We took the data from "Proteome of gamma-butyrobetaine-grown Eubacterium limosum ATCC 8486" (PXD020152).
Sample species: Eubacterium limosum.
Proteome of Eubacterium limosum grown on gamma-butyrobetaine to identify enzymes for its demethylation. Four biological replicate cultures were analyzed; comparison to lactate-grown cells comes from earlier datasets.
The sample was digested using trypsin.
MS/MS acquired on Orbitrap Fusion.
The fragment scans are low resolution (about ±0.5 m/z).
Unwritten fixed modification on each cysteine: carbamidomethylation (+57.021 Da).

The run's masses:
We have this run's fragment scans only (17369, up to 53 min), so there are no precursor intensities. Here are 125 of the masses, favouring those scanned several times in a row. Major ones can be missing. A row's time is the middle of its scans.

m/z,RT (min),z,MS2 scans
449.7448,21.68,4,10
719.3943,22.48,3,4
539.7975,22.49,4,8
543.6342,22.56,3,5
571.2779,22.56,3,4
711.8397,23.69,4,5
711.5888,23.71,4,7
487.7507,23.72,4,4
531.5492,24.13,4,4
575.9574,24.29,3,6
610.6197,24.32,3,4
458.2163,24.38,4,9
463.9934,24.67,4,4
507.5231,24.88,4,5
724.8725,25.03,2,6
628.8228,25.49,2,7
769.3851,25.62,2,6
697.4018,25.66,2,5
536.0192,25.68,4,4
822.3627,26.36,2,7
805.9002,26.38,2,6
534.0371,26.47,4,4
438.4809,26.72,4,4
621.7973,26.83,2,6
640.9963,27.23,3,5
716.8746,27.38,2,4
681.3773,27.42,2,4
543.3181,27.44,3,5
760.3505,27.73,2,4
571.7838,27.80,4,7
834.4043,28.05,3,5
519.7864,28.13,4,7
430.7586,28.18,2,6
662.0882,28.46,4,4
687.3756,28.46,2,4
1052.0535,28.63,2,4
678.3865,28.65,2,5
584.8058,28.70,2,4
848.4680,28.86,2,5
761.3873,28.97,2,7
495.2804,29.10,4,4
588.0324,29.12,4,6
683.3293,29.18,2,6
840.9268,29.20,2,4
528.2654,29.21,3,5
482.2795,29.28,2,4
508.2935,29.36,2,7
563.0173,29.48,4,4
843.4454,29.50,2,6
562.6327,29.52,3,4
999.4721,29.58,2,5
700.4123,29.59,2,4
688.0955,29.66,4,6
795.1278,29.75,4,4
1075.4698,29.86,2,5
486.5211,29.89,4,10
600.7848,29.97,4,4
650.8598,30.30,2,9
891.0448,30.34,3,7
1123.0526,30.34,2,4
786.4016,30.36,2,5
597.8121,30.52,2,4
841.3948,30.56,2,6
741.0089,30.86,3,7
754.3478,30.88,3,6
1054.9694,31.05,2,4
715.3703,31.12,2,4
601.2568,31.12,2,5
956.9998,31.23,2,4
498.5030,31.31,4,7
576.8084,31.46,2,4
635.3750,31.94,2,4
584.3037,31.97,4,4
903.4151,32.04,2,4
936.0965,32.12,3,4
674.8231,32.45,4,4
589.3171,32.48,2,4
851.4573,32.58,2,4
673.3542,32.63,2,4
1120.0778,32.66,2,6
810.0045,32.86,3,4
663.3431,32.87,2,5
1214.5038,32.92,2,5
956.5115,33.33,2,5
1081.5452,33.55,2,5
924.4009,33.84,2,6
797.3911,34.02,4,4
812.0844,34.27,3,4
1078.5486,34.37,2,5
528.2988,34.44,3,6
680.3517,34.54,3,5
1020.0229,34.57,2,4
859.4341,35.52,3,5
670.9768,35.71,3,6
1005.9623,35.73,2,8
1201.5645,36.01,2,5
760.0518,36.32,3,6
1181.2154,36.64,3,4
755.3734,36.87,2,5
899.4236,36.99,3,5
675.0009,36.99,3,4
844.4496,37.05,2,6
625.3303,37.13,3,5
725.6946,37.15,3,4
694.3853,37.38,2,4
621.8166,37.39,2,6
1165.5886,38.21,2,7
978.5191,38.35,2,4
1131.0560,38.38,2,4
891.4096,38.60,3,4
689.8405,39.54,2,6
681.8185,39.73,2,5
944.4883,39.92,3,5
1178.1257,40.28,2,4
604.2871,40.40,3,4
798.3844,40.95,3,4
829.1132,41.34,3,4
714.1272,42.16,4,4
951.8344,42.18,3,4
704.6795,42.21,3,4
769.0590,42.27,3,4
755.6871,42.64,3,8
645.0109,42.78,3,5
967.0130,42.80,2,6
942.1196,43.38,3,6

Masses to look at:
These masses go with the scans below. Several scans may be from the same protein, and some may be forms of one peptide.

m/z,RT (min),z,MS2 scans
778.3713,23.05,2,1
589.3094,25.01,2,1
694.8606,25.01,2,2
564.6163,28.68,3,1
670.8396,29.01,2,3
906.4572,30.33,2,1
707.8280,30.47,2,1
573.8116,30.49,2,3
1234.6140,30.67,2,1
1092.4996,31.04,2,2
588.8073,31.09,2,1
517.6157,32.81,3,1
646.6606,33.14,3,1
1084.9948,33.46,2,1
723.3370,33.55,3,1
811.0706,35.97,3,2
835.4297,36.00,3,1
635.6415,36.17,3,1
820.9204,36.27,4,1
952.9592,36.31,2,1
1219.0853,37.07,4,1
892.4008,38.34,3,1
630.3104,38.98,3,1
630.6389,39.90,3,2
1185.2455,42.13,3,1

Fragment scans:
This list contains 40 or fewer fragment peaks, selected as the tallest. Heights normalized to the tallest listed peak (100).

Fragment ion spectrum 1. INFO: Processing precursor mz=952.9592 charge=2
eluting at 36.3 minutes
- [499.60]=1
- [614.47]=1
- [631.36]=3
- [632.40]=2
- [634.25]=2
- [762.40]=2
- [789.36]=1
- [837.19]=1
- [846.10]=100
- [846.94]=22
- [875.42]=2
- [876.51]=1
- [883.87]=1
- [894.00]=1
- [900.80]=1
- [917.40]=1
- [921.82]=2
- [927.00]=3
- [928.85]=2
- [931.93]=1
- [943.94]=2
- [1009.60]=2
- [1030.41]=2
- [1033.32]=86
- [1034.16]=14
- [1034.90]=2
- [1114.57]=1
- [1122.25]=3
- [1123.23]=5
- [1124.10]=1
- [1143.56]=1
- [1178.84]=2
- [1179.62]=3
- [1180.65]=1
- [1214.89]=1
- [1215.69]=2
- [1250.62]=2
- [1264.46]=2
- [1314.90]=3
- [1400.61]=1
Call: DVPGCLM(ox)QILQETQEK
Confidence: firm, 99%
Protein: NADH-quinone oxidoreductase subunit E (B2M23_11915, A0AAC9QV83)
Identified fragments: 846.10 y14(2+), 762.40 y6, 1030.41 b9

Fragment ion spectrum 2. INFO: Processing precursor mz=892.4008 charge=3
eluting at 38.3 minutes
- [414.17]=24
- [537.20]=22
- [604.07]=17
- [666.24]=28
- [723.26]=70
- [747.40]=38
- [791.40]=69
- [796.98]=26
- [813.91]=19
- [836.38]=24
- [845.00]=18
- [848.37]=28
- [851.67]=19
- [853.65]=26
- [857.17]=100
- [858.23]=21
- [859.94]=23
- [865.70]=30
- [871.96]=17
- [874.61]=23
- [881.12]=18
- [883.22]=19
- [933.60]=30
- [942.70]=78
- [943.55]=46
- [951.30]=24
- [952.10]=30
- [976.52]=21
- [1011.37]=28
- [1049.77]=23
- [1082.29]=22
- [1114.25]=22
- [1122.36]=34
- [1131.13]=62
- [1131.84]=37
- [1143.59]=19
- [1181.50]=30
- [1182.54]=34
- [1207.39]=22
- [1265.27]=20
Call: GADGIYDVGYAVYDTYDLGEFDQK picked at isotope +1
Confidence: firm, 99%
Protein: Alpha-amylase (PTZ04_00030, A0ABT5UI82)
Identified fragments: 942.70 y16(2+), 723.26 y6, 791.40 b8, 1131.13 y19(2+), 747.40 y12(2+), 1181.50 b12, 933.60 y16-H2O(2+), 666.24 y5, 1011.37 b10, 848.37 b9, 796.98 y13(2+), 414.17 b5, 836.38 y7, 951.30 y8, 1049.77 y18(2+), 1082.29 b11, 537.20 y4, 976.52 b18(2+)

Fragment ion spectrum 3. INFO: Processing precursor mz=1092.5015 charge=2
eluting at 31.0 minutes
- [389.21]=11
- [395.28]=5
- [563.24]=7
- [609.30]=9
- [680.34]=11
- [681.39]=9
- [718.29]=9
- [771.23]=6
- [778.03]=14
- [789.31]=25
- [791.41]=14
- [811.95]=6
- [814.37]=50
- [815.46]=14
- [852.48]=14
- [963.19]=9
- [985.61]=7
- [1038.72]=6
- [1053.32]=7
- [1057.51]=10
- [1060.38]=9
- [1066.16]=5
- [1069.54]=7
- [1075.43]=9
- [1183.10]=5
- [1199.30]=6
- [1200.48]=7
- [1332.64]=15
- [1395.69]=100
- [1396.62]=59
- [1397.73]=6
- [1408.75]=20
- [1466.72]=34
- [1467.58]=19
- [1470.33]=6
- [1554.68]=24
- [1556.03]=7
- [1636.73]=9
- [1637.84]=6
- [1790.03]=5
Call: CVGACGLAPVM(ox)SINEDVYGR
Confidence: good, 90%
Protein: NADH-quinone oxidoreductase subunit E (B2M23_11915, A0AAC9QV83)
Identified fragments: 1395.69 y12, 1396.62 y12+i, 1466.72 y13, 789.31 b8, 1467.58 y13+i, 1332.64 b13, 852.48 y7, 718.29 b7, 609.30 y5, 1636.73 y15, 963.19 y18(2+), 985.61 b10, 771.23 b8-H2O, 1637.84 y15+i, 395.28 y3

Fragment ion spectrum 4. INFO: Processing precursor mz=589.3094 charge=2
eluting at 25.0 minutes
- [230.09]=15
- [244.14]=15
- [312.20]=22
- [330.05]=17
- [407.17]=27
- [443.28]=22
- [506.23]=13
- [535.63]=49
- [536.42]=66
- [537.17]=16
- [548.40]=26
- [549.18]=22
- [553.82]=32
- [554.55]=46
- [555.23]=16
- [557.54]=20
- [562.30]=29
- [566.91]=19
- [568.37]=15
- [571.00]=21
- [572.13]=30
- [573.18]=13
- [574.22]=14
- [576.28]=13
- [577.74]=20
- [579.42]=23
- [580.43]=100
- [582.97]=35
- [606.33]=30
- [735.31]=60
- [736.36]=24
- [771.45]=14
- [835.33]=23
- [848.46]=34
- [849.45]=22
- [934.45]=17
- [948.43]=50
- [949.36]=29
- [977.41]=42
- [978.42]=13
Call: ISEIEAQYPK
Confidence: firm, 99%
Protein: Uncharacterized protein (B2M23_19710, A0AAC9QXN9)
Identified fragments: 580.43 precursor-H2O(2+), 735.31 y6, 977.41 y8, 848.46 y7, 572.13 b5, 606.33 y5, 407.17 y3, 736.36 y6+i, 443.28 b4, 849.45 y7+i, 312.20 b3-H2O, 934.45 b8, 330.05 b3, 244.14 y2, 771.45 b7, 978.42 y8+i, 573.18 b5+i

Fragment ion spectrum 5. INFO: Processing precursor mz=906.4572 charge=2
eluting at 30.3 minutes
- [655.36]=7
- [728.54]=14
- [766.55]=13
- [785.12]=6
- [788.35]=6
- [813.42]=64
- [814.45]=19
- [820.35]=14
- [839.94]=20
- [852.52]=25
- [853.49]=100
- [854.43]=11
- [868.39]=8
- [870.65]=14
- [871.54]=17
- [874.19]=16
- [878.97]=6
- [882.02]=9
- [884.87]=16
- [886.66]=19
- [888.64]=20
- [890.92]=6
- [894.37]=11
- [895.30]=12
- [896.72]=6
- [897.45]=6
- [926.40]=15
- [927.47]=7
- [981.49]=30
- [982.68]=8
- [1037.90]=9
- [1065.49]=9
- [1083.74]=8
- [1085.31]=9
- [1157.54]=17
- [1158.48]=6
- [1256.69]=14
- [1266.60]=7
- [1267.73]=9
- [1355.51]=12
Call: IEDVVVGSSIPYNYEK
Confidence: good, 90%
Protein: ASCH domain-containing protein (B2M23_02765, A0AAC9W1X6)
Identified fragments: 813.42 y6, 981.49 b10-H2O, 886.66 b9, 814.45 y6+i, 1157.54 y10, 926.40 y7, 1256.69 y11, 1355.51 y12 or b13-H2O, 868.39 b9-H2O, 982.68 b10-H2O+i, 927.47 y7+i, 655.36 b6, 897.45 precursor-H2O(2+), 1158.48 y10+i

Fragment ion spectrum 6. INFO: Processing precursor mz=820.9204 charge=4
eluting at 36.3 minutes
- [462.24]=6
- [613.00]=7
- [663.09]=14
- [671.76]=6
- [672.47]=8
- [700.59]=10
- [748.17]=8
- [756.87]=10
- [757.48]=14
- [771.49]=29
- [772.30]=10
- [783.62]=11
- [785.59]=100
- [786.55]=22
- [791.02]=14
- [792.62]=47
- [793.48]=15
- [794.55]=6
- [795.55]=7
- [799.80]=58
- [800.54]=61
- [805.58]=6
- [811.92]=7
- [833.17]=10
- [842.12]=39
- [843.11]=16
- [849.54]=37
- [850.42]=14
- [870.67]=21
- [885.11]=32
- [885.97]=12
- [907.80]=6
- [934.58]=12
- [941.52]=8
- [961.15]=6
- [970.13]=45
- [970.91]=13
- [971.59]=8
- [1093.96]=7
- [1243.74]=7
Call: GSQAILDKVTDTLGLAVGDTTEDGKFSVDATR
Confidence: good, 90%
Protein: NADH-quinone oxidoreductase subunit E (B2M23_11915, A0AAC9QV83)
Identified fragments: 799.80 y15(2+), 792.62 b16(2+), 970.13 y19(2+), 842.12 b17(2+), 849.54 y16(2+), 885.11 y17(2+), 771.49 y14(2+), 870.67 b18(2+), 783.62 b16-H2O(2+), 833.17 b17-H2O(2+), 700.59 b14(2+), 756.87 b15(2+) or y22(3+), 941.52 y18(2+), 1243.74 b25(2+), 613.00 y11(2+), 1093.96 b22(2+), 671.76 b13(2+), 961.15 y19-H2O(2+), 462.24 y4, 907.80 b27(3+)

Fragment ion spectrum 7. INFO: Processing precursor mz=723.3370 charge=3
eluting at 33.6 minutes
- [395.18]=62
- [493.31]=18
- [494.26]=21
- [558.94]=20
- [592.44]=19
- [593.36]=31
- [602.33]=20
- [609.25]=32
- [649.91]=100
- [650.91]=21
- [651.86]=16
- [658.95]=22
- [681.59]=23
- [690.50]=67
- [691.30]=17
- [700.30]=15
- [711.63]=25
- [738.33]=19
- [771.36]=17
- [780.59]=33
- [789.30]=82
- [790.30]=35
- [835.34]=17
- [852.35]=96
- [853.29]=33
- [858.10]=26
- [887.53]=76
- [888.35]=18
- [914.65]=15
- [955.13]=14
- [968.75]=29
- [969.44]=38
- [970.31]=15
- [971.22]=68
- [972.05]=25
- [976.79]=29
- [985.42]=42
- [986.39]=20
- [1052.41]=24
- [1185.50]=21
Relative to scan 3, this peptide measures about 16.00 Da lighter. The peaks in common include that scan's b8, b10, y3, y5 and y7. Shifted by that mass, divided by the ion's charge: that scan's y18(2+) to 955.13.
Call: CVGACGLAPVMSINEDVYGR
Confidence: good, 90%
Protein: NADH-quinone oxidoreductase subunit E (B2M23_11915, A0AAC9QV83)
Identified fragments: 649.91 b13-H2O(2+), 852.35 y7, 789.30 b8, 887.53 b17(2+), 690.50 y12(2+), 395.18 y3, 985.42 b10, 790.30 b8+i, 853.29 y7+i, 780.59 b15(2+), 609.25 y5, 593.36 b12-H2O(2+), 968.75 b18(2+), 1052.41 y9, 658.95 b13(2+), 1185.50 b12-H2O, 494.26 y4, 986.39 b10+i, 558.94 b11(2+), 602.33 b12(2+), 738.33 y6, 592.44 y10(2+), 493.31 b10(2+), 835.34 y7-NH3, 771.36 b15-H2O(2+) or b8-H2O, 700.30 b7-H2O, 955.13 y18(2+)

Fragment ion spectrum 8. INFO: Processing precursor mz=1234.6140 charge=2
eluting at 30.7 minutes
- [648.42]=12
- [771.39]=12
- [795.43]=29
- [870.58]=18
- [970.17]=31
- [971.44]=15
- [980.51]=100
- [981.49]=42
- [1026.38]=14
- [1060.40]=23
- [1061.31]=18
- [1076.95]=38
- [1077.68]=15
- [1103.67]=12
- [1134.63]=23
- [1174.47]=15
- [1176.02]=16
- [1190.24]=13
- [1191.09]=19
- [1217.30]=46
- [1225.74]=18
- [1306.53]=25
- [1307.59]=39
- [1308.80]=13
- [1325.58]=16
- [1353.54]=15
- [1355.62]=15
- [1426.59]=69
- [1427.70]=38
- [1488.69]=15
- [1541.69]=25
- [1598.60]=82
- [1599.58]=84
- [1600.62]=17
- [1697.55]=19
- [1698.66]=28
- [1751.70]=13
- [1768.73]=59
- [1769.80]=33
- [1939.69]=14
Call: VTDTLGLAVGDTTEDGKFSVDATR
Confidence: firm, 99%
Protein: NADH-quinone oxidoreductase subunit E (B2M23_11915, A0AAC9QV83)
Identified fragments: 980.51 y9, 1599.58 y15+i, 1598.60 y15, 1426.59 y13, 1768.73 y17, 981.49 y9+i, 1427.70 y13+i, 1076.95 y21(2+), 1769.80 y17+i, 970.17 y19(2+), 795.43 y7, 1541.69 y14, 1134.63 y22(2+), 1697.55 y16, 870.58 b9, 1225.74 precursor-H2O(2+), 1176.02 y23-H2O(2+), 1325.58 y12, 1488.69 b15, 1355.62 b14-H2O, 1026.38 y20(2+), 1751.70 y17-NH3, 771.39 b8, 648.42 y6

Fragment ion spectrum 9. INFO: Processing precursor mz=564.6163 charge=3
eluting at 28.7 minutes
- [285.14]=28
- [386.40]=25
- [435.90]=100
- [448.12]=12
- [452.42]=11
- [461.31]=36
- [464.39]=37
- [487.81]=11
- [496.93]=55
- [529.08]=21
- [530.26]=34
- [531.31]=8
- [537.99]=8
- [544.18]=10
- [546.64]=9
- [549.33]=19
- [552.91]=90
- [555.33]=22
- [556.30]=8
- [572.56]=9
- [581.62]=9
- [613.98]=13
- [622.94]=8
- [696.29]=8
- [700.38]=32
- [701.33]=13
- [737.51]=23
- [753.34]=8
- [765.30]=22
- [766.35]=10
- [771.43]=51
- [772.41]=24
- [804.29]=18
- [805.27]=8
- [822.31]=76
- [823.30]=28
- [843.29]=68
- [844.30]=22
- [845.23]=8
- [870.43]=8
Compared with scan 8, the neutral mass is about 776.39 Da lighter. Recurring here: scan 8's b8 and b9. Moved by the same mass, divided by the ion's charge: scan 8's y12 to 549.33 (y5 here), y14 to 765.30 (y7 here), y15 to 822.31 (y8 here), y19(2+) to 581.62 (y12(2+) here).
Call: VTDTLGLAVGDTTEDGK
Confidence: firm, 99%
Protein: NADH-quinone oxidoreductase subunit E (B2M23_11915, A0AAC9QV83)
Identified fragments: 435.90 b9(2+), 822.31 y8, 496.93 y10(2+), 771.43 b8, 464.39 b10(2+), 461.31 y9(2+), 530.26 b5, 700.38 b7, 823.30 y8+i, 386.40 b8(2+), 772.41 b8+i, 737.51 y15-H2O(2+), 765.30 y7, 549.33 y5, 804.29 y8-H2O, 613.98 b13-H2O(2+), 701.33 b7+i, 448.12 y4, 487.81 y10-H2O(2+), 766.35 y7+i, 572.56 b12(2+), 581.62 y12(2+), 753.34 b8-H2O, 870.43 b9, 622.94 b13(2+)

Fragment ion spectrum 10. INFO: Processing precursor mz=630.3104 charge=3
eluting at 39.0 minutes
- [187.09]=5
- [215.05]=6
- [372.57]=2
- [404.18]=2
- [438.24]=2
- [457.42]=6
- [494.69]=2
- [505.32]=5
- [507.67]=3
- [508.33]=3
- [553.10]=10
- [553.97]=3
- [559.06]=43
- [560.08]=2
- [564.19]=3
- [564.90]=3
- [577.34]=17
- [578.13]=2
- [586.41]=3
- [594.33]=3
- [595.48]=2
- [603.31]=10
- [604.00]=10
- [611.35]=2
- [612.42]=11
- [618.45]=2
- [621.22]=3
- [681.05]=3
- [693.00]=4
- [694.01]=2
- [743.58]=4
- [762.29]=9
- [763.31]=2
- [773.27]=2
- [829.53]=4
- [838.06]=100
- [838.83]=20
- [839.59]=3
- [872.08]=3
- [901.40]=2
Call: DVPGCLMQILQETQEK
Confidence: firm, 99%
Protein: NADH-quinone oxidoreductase subunit E (B2M23_11915, A0AAC9QV83)
Identified fragments: 838.06 y14(2+), 559.06 y9(2+), 762.29 y6, 215.05 b2, 505.32 y4, 187.09 a2, 743.58 b13(2+), 693.00 b12(2+), 872.08 b15(2+), 564.19 b10(2+), 507.67 b9(2+), 681.05 y11(2+), 438.24 y7(2+), 901.40 b8, 404.18 y3, 763.31 y6+i, 773.27 b7

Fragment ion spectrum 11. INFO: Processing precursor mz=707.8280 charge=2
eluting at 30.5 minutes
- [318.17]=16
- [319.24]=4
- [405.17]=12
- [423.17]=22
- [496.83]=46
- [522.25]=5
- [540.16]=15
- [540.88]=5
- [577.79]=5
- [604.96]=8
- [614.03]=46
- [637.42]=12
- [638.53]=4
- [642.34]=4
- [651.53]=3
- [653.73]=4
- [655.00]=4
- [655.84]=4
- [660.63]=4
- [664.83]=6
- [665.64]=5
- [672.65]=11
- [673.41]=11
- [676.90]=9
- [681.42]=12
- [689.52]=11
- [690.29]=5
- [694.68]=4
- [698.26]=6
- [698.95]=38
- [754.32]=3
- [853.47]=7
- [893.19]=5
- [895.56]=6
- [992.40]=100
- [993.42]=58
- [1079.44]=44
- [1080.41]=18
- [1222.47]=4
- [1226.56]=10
Call: TSFSPEEDSFLR
Confidence: firm, 99%
Protein: Uncharacterized protein (B2M23_19710, A0AAC9QXN9)
Identified fragments: 992.40 y8, 993.42 y8+i, 614.03 y10(2+), 496.83 y8(2+), 1079.44 y9, 698.95 precursor-H2O(2+), 423.17 b4, 1080.41 y9+i, 318.17 b3-H2O, 540.16 y9(2+), 405.17 b4-H2O, 637.42 y5, 1226.56 y10, 604.96 y10-H2O(2+), 895.56 y7, 522.25 y4, 893.19 b8, 1222.47 b11-H2O, 638.53 y5+i

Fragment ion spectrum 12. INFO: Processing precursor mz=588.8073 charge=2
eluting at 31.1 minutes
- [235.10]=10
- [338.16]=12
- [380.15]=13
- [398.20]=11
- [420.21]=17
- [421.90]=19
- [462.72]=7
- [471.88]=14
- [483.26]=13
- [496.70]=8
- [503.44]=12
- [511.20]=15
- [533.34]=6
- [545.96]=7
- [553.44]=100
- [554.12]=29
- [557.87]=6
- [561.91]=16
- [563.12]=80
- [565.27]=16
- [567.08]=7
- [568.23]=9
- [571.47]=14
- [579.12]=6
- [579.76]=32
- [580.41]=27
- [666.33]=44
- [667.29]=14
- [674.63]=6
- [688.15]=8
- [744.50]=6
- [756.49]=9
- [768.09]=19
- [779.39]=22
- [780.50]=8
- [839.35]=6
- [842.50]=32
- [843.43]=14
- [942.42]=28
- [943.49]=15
Call: FSYLTNIYR
Confidence: firm, 99%
Protein: ATP phosphoribosyltransferase regulatory subunit (hisZ, A0AAC9QSG1)
Identified fragments: 666.33 y5, 579.76 precursor-H2O(2+), 942.42 y7, 779.39 y6, 565.27 y4, 511.20 b4, 943.49 y7+i, 471.88 y7(2+), 667.29 y5+i, 483.26 a4, 380.15 b3-H2O, 338.16 y2, 398.20 b3, 235.10 b2, 780.50 y6+i, 462.72 y7-H2O(2+), 839.35 b7

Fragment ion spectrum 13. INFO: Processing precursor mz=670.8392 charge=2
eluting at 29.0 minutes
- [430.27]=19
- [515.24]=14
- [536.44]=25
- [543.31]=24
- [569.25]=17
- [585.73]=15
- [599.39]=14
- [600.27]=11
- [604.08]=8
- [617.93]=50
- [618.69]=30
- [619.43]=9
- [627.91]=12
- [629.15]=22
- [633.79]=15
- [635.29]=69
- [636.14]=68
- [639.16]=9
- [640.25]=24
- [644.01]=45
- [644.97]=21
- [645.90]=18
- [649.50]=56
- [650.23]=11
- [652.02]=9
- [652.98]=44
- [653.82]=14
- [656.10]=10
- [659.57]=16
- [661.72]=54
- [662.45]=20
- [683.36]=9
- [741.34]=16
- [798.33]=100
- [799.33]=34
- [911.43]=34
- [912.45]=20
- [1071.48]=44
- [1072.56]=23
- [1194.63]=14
Call: IGVCLGTACYVK
Confidence: firm, 99%
Protein: NADH-quinone oxidoreductase subunit E (B2M23_11915, A0AAC9QV83)
Identified fragments: 798.33 y7, 661.72 precursor-H2O(2+), 1071.48 y9, 911.43 y8, 799.33 y7+i, 536.44 y9(2+), 640.25 y5, 543.31 b5, 1072.56 y9+i, 912.45 y8+i, 430.27 b4, 569.25 y4, 741.34 y6, 585.73 y10(2+), 1194.63 b11, 515.24 a5, 683.36 b7-H2O

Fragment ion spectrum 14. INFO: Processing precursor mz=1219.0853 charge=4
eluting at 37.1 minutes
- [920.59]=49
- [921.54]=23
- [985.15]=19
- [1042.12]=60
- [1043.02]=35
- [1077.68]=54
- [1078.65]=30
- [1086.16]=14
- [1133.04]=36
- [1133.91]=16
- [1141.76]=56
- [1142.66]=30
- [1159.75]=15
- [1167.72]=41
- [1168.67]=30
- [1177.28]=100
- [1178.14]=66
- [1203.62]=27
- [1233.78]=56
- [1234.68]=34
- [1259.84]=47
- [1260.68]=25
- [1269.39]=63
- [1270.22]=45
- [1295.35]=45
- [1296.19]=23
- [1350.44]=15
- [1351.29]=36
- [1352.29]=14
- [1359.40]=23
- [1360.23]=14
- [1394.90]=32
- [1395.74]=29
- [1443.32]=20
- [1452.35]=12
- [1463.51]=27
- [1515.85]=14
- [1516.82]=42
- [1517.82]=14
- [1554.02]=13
Call: no reliable match

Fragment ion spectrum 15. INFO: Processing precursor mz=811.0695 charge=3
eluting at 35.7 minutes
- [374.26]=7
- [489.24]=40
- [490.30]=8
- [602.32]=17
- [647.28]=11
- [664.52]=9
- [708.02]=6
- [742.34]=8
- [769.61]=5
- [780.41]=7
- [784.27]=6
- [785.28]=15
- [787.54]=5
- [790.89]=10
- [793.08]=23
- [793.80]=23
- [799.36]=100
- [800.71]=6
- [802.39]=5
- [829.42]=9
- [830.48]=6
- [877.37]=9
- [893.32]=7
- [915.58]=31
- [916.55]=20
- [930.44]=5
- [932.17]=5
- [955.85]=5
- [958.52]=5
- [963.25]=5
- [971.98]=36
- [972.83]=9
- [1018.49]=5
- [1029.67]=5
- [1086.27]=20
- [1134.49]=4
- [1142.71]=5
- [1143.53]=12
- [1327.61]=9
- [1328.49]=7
Call: LTGEFVTEYTDASSTNLLDLNK
Confidence: good, 90%
Protein: Xylulose kinase (xylB, A0AAC9QVY4)
Identified fragments: 489.24 y4, 971.98 b18(2+), 915.58 b17(2+), 793.08 b15-H2O(2+), 1086.27 b20(2+), 602.32 y5, 1143.53 b21(2+), 647.28 b6, 664.52 b12(2+), 829.42 y7, 1327.61 b12, 877.37 b8, 490.30 y4+i, 742.34 b14-H2O(2+), 374.26 y3, 1328.49 b12+i, 830.48 y7+i, 708.02 b13(2+), 1029.67 b19(2+), 930.44 y8

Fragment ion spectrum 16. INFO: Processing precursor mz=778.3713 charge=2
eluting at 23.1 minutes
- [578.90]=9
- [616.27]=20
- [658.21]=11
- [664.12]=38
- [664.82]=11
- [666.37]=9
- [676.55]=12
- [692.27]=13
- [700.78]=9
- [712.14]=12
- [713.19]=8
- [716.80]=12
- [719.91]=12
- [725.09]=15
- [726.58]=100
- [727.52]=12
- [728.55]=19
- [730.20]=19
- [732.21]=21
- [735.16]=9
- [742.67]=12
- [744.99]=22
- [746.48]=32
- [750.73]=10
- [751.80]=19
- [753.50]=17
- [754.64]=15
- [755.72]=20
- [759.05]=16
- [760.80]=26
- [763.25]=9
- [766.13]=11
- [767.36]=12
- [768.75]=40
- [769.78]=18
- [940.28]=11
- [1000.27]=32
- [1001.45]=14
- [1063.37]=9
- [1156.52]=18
Call: none found

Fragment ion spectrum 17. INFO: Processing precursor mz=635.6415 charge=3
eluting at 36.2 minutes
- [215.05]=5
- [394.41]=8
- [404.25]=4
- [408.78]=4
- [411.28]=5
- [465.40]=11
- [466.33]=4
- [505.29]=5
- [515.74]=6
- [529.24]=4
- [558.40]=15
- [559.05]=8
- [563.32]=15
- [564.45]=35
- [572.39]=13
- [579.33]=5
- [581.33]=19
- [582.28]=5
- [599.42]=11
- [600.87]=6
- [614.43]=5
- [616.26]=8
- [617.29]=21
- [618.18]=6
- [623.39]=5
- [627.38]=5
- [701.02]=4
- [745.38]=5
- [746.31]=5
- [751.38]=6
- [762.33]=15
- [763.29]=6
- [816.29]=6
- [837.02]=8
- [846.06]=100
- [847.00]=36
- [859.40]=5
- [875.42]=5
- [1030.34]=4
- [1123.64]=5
Same neutral mass as scan 1, in a different charge state and at about the same time. Shared peaks include that scan's b9, y6 and y14(2+).
Call: DVPGCLM(ox)QILQETQEK
Confidence: good, 90%
Protein: NADH-quinone oxidoreductase subunit E (B2M23_11915, A0AAC9QV83)
Identified fragments: 846.06 y14(2+), 617.29 y5-NH3, 563.32 b10-H2O(2+), 762.33 y6, 572.39 b10(2+), 837.02 y14-H2O(2+), 559.05 y9(2+), 616.26 y5-H2O, 751.38 b13(2+), 515.74 b9(2+), 763.29 y6+i, 618.18 y5-NH3+i, 215.05 b2, 875.42 y7, 627.38 b11-H2O(2+), 505.29 y4, 623.39 y10-H2O(2+), 745.38 y6-NH3, 701.02 b12(2+), 1030.34 b9, 529.24 b5, 404.25 y3

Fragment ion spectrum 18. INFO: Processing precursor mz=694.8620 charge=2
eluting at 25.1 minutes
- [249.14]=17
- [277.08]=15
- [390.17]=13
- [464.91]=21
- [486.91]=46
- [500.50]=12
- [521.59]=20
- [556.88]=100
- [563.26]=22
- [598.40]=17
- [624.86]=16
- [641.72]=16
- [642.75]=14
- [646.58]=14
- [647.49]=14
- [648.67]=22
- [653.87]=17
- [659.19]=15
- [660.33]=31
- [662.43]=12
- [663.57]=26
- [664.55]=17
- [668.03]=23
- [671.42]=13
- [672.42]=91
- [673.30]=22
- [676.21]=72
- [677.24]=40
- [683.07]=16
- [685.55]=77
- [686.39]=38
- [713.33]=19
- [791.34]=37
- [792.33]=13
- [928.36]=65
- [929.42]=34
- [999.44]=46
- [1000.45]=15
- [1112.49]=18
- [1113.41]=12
Call: YLLAHDLGTSGNK
Confidence: firm, 99%
Protein: Xylulose kinase (xylB, A0AAC9QVY4)
Identified fragments: 556.88 y11(2+), 685.55 precursor-H2O(2+), 676.21 y7, 928.36 y9, 999.44 y10, 677.24 y7+i, 791.34 y8, 929.42 y9+i, 563.26 y6, 464.91 y9(2+), 713.33 b6, 1112.49 y11, 249.14 a2, 598.40 b5, 277.08 b2, 1000.45 y10+i, 390.17 b3, 792.33 y8+i, 1113.41 y11+i

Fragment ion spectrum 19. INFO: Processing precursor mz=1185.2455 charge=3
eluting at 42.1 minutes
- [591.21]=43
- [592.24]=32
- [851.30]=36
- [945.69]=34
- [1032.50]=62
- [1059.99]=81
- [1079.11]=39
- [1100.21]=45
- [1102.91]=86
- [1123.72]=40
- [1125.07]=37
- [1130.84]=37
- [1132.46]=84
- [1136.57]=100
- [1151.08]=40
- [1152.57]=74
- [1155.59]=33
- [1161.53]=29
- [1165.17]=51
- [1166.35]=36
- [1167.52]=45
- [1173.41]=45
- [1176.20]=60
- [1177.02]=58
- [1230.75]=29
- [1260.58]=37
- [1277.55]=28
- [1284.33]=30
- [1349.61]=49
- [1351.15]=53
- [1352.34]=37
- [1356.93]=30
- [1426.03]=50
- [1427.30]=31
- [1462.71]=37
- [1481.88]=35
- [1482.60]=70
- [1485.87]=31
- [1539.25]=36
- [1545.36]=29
Call: no reliable match

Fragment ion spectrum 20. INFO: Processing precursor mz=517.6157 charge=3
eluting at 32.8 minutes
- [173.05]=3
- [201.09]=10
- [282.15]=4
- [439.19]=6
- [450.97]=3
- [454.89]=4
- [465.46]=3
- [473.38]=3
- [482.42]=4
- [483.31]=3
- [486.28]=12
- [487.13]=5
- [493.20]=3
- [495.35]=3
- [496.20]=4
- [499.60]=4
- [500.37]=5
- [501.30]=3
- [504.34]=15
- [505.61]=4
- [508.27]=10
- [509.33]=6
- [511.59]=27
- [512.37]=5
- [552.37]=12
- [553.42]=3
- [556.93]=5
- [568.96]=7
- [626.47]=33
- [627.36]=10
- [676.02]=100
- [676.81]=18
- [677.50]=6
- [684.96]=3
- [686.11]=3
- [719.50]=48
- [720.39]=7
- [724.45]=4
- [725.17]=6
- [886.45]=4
Call: LSVN(deam)EVKDILEKY
Confidence: firm, 98%
Protein: NADH-quinone oxidoreductase subunit E (B2M23_11915, A0AAC9QV83)
Identified fragments: 676.02 y11(2+), 719.50 y12(2+), 626.47 y10(2+), 511.59 precursor-H2O(3+), 504.34 y8(2+), 552.37 y4, 201.09 b2, 568.96 y9(2+), 439.19 y3, 500.37 b9(2+), 556.93 b10(2+), 886.45 b8, 454.89 y7(2+), 282.15 b3-H2O, 553.42 y4+i, 173.05 a2

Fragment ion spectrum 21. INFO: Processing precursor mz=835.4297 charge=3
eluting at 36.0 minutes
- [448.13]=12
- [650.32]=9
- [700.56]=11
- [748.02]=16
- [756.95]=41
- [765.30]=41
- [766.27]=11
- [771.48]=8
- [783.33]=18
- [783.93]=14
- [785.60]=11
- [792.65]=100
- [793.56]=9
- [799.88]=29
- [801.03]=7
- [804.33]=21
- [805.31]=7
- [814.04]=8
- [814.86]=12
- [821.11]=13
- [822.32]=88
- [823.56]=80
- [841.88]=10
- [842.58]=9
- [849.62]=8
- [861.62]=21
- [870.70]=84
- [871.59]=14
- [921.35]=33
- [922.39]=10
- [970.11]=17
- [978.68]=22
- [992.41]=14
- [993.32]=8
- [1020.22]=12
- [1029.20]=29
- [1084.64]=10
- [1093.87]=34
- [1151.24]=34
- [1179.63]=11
Against scan 6, the neutral mass is about 776.39 Da lighter. The peaks in common include that scan's b14(2+), b16(2+), b17(2+), b18(2+) and b22(2+).
Call: GSQAILDKVTDTLGLAVGDTTEDGK
Confidence: good, 90%
Protein: NADH-quinone oxidoreductase subunit E (B2M23_11915, A0AAC9QV83)
Identified fragments: 792.65 b16(2+), 822.32 y8, 870.70 b18(2+), 765.30 y7, 756.95 b15(2+), 1151.24 b23(2+), 1093.87 b22(2+), 921.35 y9, 1029.20 b21(2+), 978.68 b20(2+), 804.33 y8-H2O, 861.62 b18-H2O(2+), 748.02 b15-H2O(2+), 992.41 y10, 783.93 b16-NH3(2+) or b16-H2O(2+), 1020.22 b21-H2O(2+), 448.13 y4, 700.56 b14(2+), 1179.63 b24(2+), 766.27 y7+i, 841.88 b17(2+), 1084.64 b22-H2O(2+), 922.39 y9+i, 650.32 y6, 993.32 y10+i

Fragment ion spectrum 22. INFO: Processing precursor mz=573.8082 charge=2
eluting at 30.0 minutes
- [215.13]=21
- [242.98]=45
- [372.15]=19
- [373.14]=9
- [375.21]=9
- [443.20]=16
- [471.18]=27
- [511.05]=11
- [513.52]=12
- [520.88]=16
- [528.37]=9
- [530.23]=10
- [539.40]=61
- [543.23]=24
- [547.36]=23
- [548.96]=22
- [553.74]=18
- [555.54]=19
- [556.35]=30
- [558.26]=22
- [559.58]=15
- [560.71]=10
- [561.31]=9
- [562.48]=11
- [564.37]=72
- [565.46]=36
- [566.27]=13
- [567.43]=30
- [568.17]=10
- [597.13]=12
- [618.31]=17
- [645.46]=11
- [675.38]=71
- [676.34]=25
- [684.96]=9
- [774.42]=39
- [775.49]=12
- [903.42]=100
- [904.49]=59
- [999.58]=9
Call: not identified

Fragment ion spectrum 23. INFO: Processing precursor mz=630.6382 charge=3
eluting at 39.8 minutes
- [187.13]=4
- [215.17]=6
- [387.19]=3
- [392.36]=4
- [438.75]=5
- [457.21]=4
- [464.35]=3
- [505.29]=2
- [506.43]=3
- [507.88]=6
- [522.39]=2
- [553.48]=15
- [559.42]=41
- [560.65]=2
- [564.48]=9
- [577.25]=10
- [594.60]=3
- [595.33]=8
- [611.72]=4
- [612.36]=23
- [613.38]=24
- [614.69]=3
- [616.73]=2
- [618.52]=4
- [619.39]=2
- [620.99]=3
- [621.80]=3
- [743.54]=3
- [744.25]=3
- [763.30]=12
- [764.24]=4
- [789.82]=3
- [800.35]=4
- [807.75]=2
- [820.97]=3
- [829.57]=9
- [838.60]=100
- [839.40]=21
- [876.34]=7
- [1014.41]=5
Against scan 10, the neutral mass is about 0.98 Da heavier. The peaks in common include that scan's b2, b9(2+), b10(2+), y4 and y9(2+).
Call: DVPGCLMQILQ(deam)ETQEK
Confidence: tentative, 50%
Could also be: DVPGCLMQILQETQ(deam)EK (speculative, 35%)
Protein: NADH-quinone oxidoreductase subunit E (B2M23_11915, A0AAC9QV83)
Identified fragments (top candidate): 838.60 y14(2+), 559.42 y9(2+), 763.30 y6, 829.57 y14-H2O(2+), 564.48 b10(2+), 876.34 y7, 215.17 b2, 507.88 b9(2+), 438.75 y7(2+), 1014.41 b9, 187.13 a2, 764.24 y6+i, 789.82 y13(2+), 505.29 y4

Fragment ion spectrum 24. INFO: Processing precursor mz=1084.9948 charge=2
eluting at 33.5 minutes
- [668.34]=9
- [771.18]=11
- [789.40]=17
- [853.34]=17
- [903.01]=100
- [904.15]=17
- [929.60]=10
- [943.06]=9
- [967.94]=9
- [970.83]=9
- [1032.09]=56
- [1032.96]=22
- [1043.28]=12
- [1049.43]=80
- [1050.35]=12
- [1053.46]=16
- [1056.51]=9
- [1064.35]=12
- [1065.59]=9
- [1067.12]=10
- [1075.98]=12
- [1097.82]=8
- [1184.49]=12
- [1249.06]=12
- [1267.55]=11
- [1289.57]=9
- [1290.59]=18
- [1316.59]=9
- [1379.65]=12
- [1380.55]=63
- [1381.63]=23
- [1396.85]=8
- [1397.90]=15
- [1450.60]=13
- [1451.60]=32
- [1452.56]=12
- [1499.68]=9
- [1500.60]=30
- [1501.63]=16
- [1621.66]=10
Compared with scan 3, the neutral mass is about 15.01 Da lighter. Recurring here: that scan's b8. Moved by the same mass: scan 3's y12 to 1380.55, y13 to 1451.60, y15 to 1621.66.
Call: CVGACGLAPVMSIN(deam)EDVYGR
Confidence: fair, 80%
Protein: NADH-quinone oxidoreductase subunit E (B2M23_11915, A0AAC9QV83), if the peptide is right
Identified fragments: 1380.55 y12, 1451.60 y13, 1381.63 y12+i, 789.40 b8, 853.34 y7, 1053.46 y9, 1075.98 precursor-H2O(2+), 1184.49 y10, 1452.56 y13+i, 1621.66 y15, 1316.59 b13

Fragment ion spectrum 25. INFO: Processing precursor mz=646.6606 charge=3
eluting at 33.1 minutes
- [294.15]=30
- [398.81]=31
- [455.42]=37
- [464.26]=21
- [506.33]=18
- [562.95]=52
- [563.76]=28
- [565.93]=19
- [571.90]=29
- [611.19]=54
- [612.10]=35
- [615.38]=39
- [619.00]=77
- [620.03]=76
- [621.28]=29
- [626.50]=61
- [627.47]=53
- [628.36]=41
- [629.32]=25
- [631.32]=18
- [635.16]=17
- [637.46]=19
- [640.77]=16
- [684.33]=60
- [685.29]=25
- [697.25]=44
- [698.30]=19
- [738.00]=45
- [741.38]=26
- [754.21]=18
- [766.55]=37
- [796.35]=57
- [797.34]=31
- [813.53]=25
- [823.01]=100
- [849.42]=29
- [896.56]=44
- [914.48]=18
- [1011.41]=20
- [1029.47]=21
Call: HFSEPVVIDTEGYGLFK
Confidence: tentative, 50%
Could also be: HFSEPVVIDTEGYGIFK (tentative, 50%)
Protein: Alpha-amylase (PTZ04_00030, A0ABT5UI82)
Identified fragments (top candidate): 823.01 b15(2+), 684.33 y6, 796.35 b7, 738.00 b13(2+), 697.25 b6, 896.56 b16(2+), 455.42 b8(2+), 766.55 b14(2+), 398.81 b7(2+), 797.34 b7+i, 294.15 y2, 571.90 y10(2+), 621.28 y11(2+), 685.29 y6+i, 813.53 y7, 464.26 y4, 1029.47 y9, 1011.41 y9-H2O, 698.30 b6+i, 914.48 y8, 506.33 y9-H2O(2+), 640.77 precursor-H2O(3+)

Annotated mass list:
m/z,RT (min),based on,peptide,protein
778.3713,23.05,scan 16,unlabelled,-
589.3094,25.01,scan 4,ISEIEAQYPK,Uncharacterized protein (A0AAC9QXN9)
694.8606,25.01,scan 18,YLLAHDLGTSGNK,xylB
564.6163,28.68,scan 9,VTDTLGLAVGDTTEDGK,NADH-quinone oxidoreductase subunit E (A0AAC9QV83)
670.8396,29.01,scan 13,IGVCLGTACYVK,NADH-quinone oxidoreductase subunit E (A0AAC9QV83)
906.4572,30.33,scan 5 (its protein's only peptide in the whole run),IEDVVVGSSIPYNYEK,ASCH domain-containing protein (A0AAC9W1X6) (rests on one peptide)
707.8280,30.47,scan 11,TSFSPEEDSFLR,Uncharacterized protein (A0AAC9QXN9)
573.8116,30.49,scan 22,unlabelled,-
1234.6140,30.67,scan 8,VTDTLGLAVGDTTEDGKFSVDATR,NADH-quinone oxidoreductase subunit E (A0AAC9QV83)
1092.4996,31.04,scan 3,CVGACGLAPVM(ox)SINEDVYGR,NADH-quinone oxidoreductase subunit E (A0AAC9QV83)
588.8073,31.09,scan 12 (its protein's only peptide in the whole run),FSYLTNIYR,hisZ (rests on one peptide)
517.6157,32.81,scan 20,LSVN(deam)EVKDILEKY,NADH-quinone oxidoreductase subunit E (A0AAC9QV83)
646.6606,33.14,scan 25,HFSEPVVIDTEGYGLFK (I or L uncertain),Alpha-amylase (A0ABT5UI82)
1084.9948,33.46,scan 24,CVGACGLAPVMSIN(deam)EDVYGR (uncertain),"NADH-quinone oxidoreductase subunit E (A0AAC9QV83), if the peptide is right"
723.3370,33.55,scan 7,CVGACGLAPVMSINEDVYGR,NADH-quinone oxidoreductase subunit E (A0AAC9QV83)
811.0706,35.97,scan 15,LTGEFVTEYTDASSTNLLDLNK,xylB
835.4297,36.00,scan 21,GSQAILDKVTDTLGLAVGDTTEDGK,NADH-quinone oxidoreductase subunit E (A0AAC9QV83)
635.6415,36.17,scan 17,DVPGCLM(ox)QILQETQEK,NADH-quinone oxidoreductase subunit E (A0AAC9QV83)
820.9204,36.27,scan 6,GSQAILDKVTDTLGLAVGDTTEDGKFSVDATR,NADH-quinone oxidoreductase subunit E (A0AAC9QV83)
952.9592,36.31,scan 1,DVPGCLM(ox)QILQETQEK,NADH-quinone oxidoreductase subunit E (A0AAC9QV83)
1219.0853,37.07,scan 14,unlabelled,-
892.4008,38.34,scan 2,GADGIYDVGYAVYDTYDLGEFDQK picked at isotope +1,Alpha-amylase (A0ABT5UI82)
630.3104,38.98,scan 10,DVPGCLMQILQETQEK,NADH-quinone oxidoreductase subunit E (A0AAC9QV83)
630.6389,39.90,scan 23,DVPGCLMQILQ(deam)ETQEK (site uncertain),NADH-quinone oxidoreductase subunit E (A0AAC9QV83)
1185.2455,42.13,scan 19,unlabelled,-

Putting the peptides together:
- Scans 1, 3, 6, 7, 8, 9, 10, 13, 17, 20, 21 and 23: 8 peptides of NADH-quinone oxidoreductase subunit E (B2M23_11915, A0AAC9QV83). These scans cover residues 33-48 and 91-167 of its 167 residues. Scan 24 may belong here too.
- Scans 2 and 25: 2 peptides of Alpha-amylase (PTZ04_00030, A0ABT5UI82). These scans cover residues 47-70 and 451-467 of its 490 residues.
- Scans 4 and 11: 2 peptides of Uncharacterized protein (B2M23_19710, A0AAC9QXN9). These scans cover residues 21-30 and 41-52 of its 153 residues.
- Scans 15 and 18: 2 peptides of Xylulose kinase (xylB, A0AAC9QVY4). These scans cover residues 4-16 and 165-186 of its 508 residues.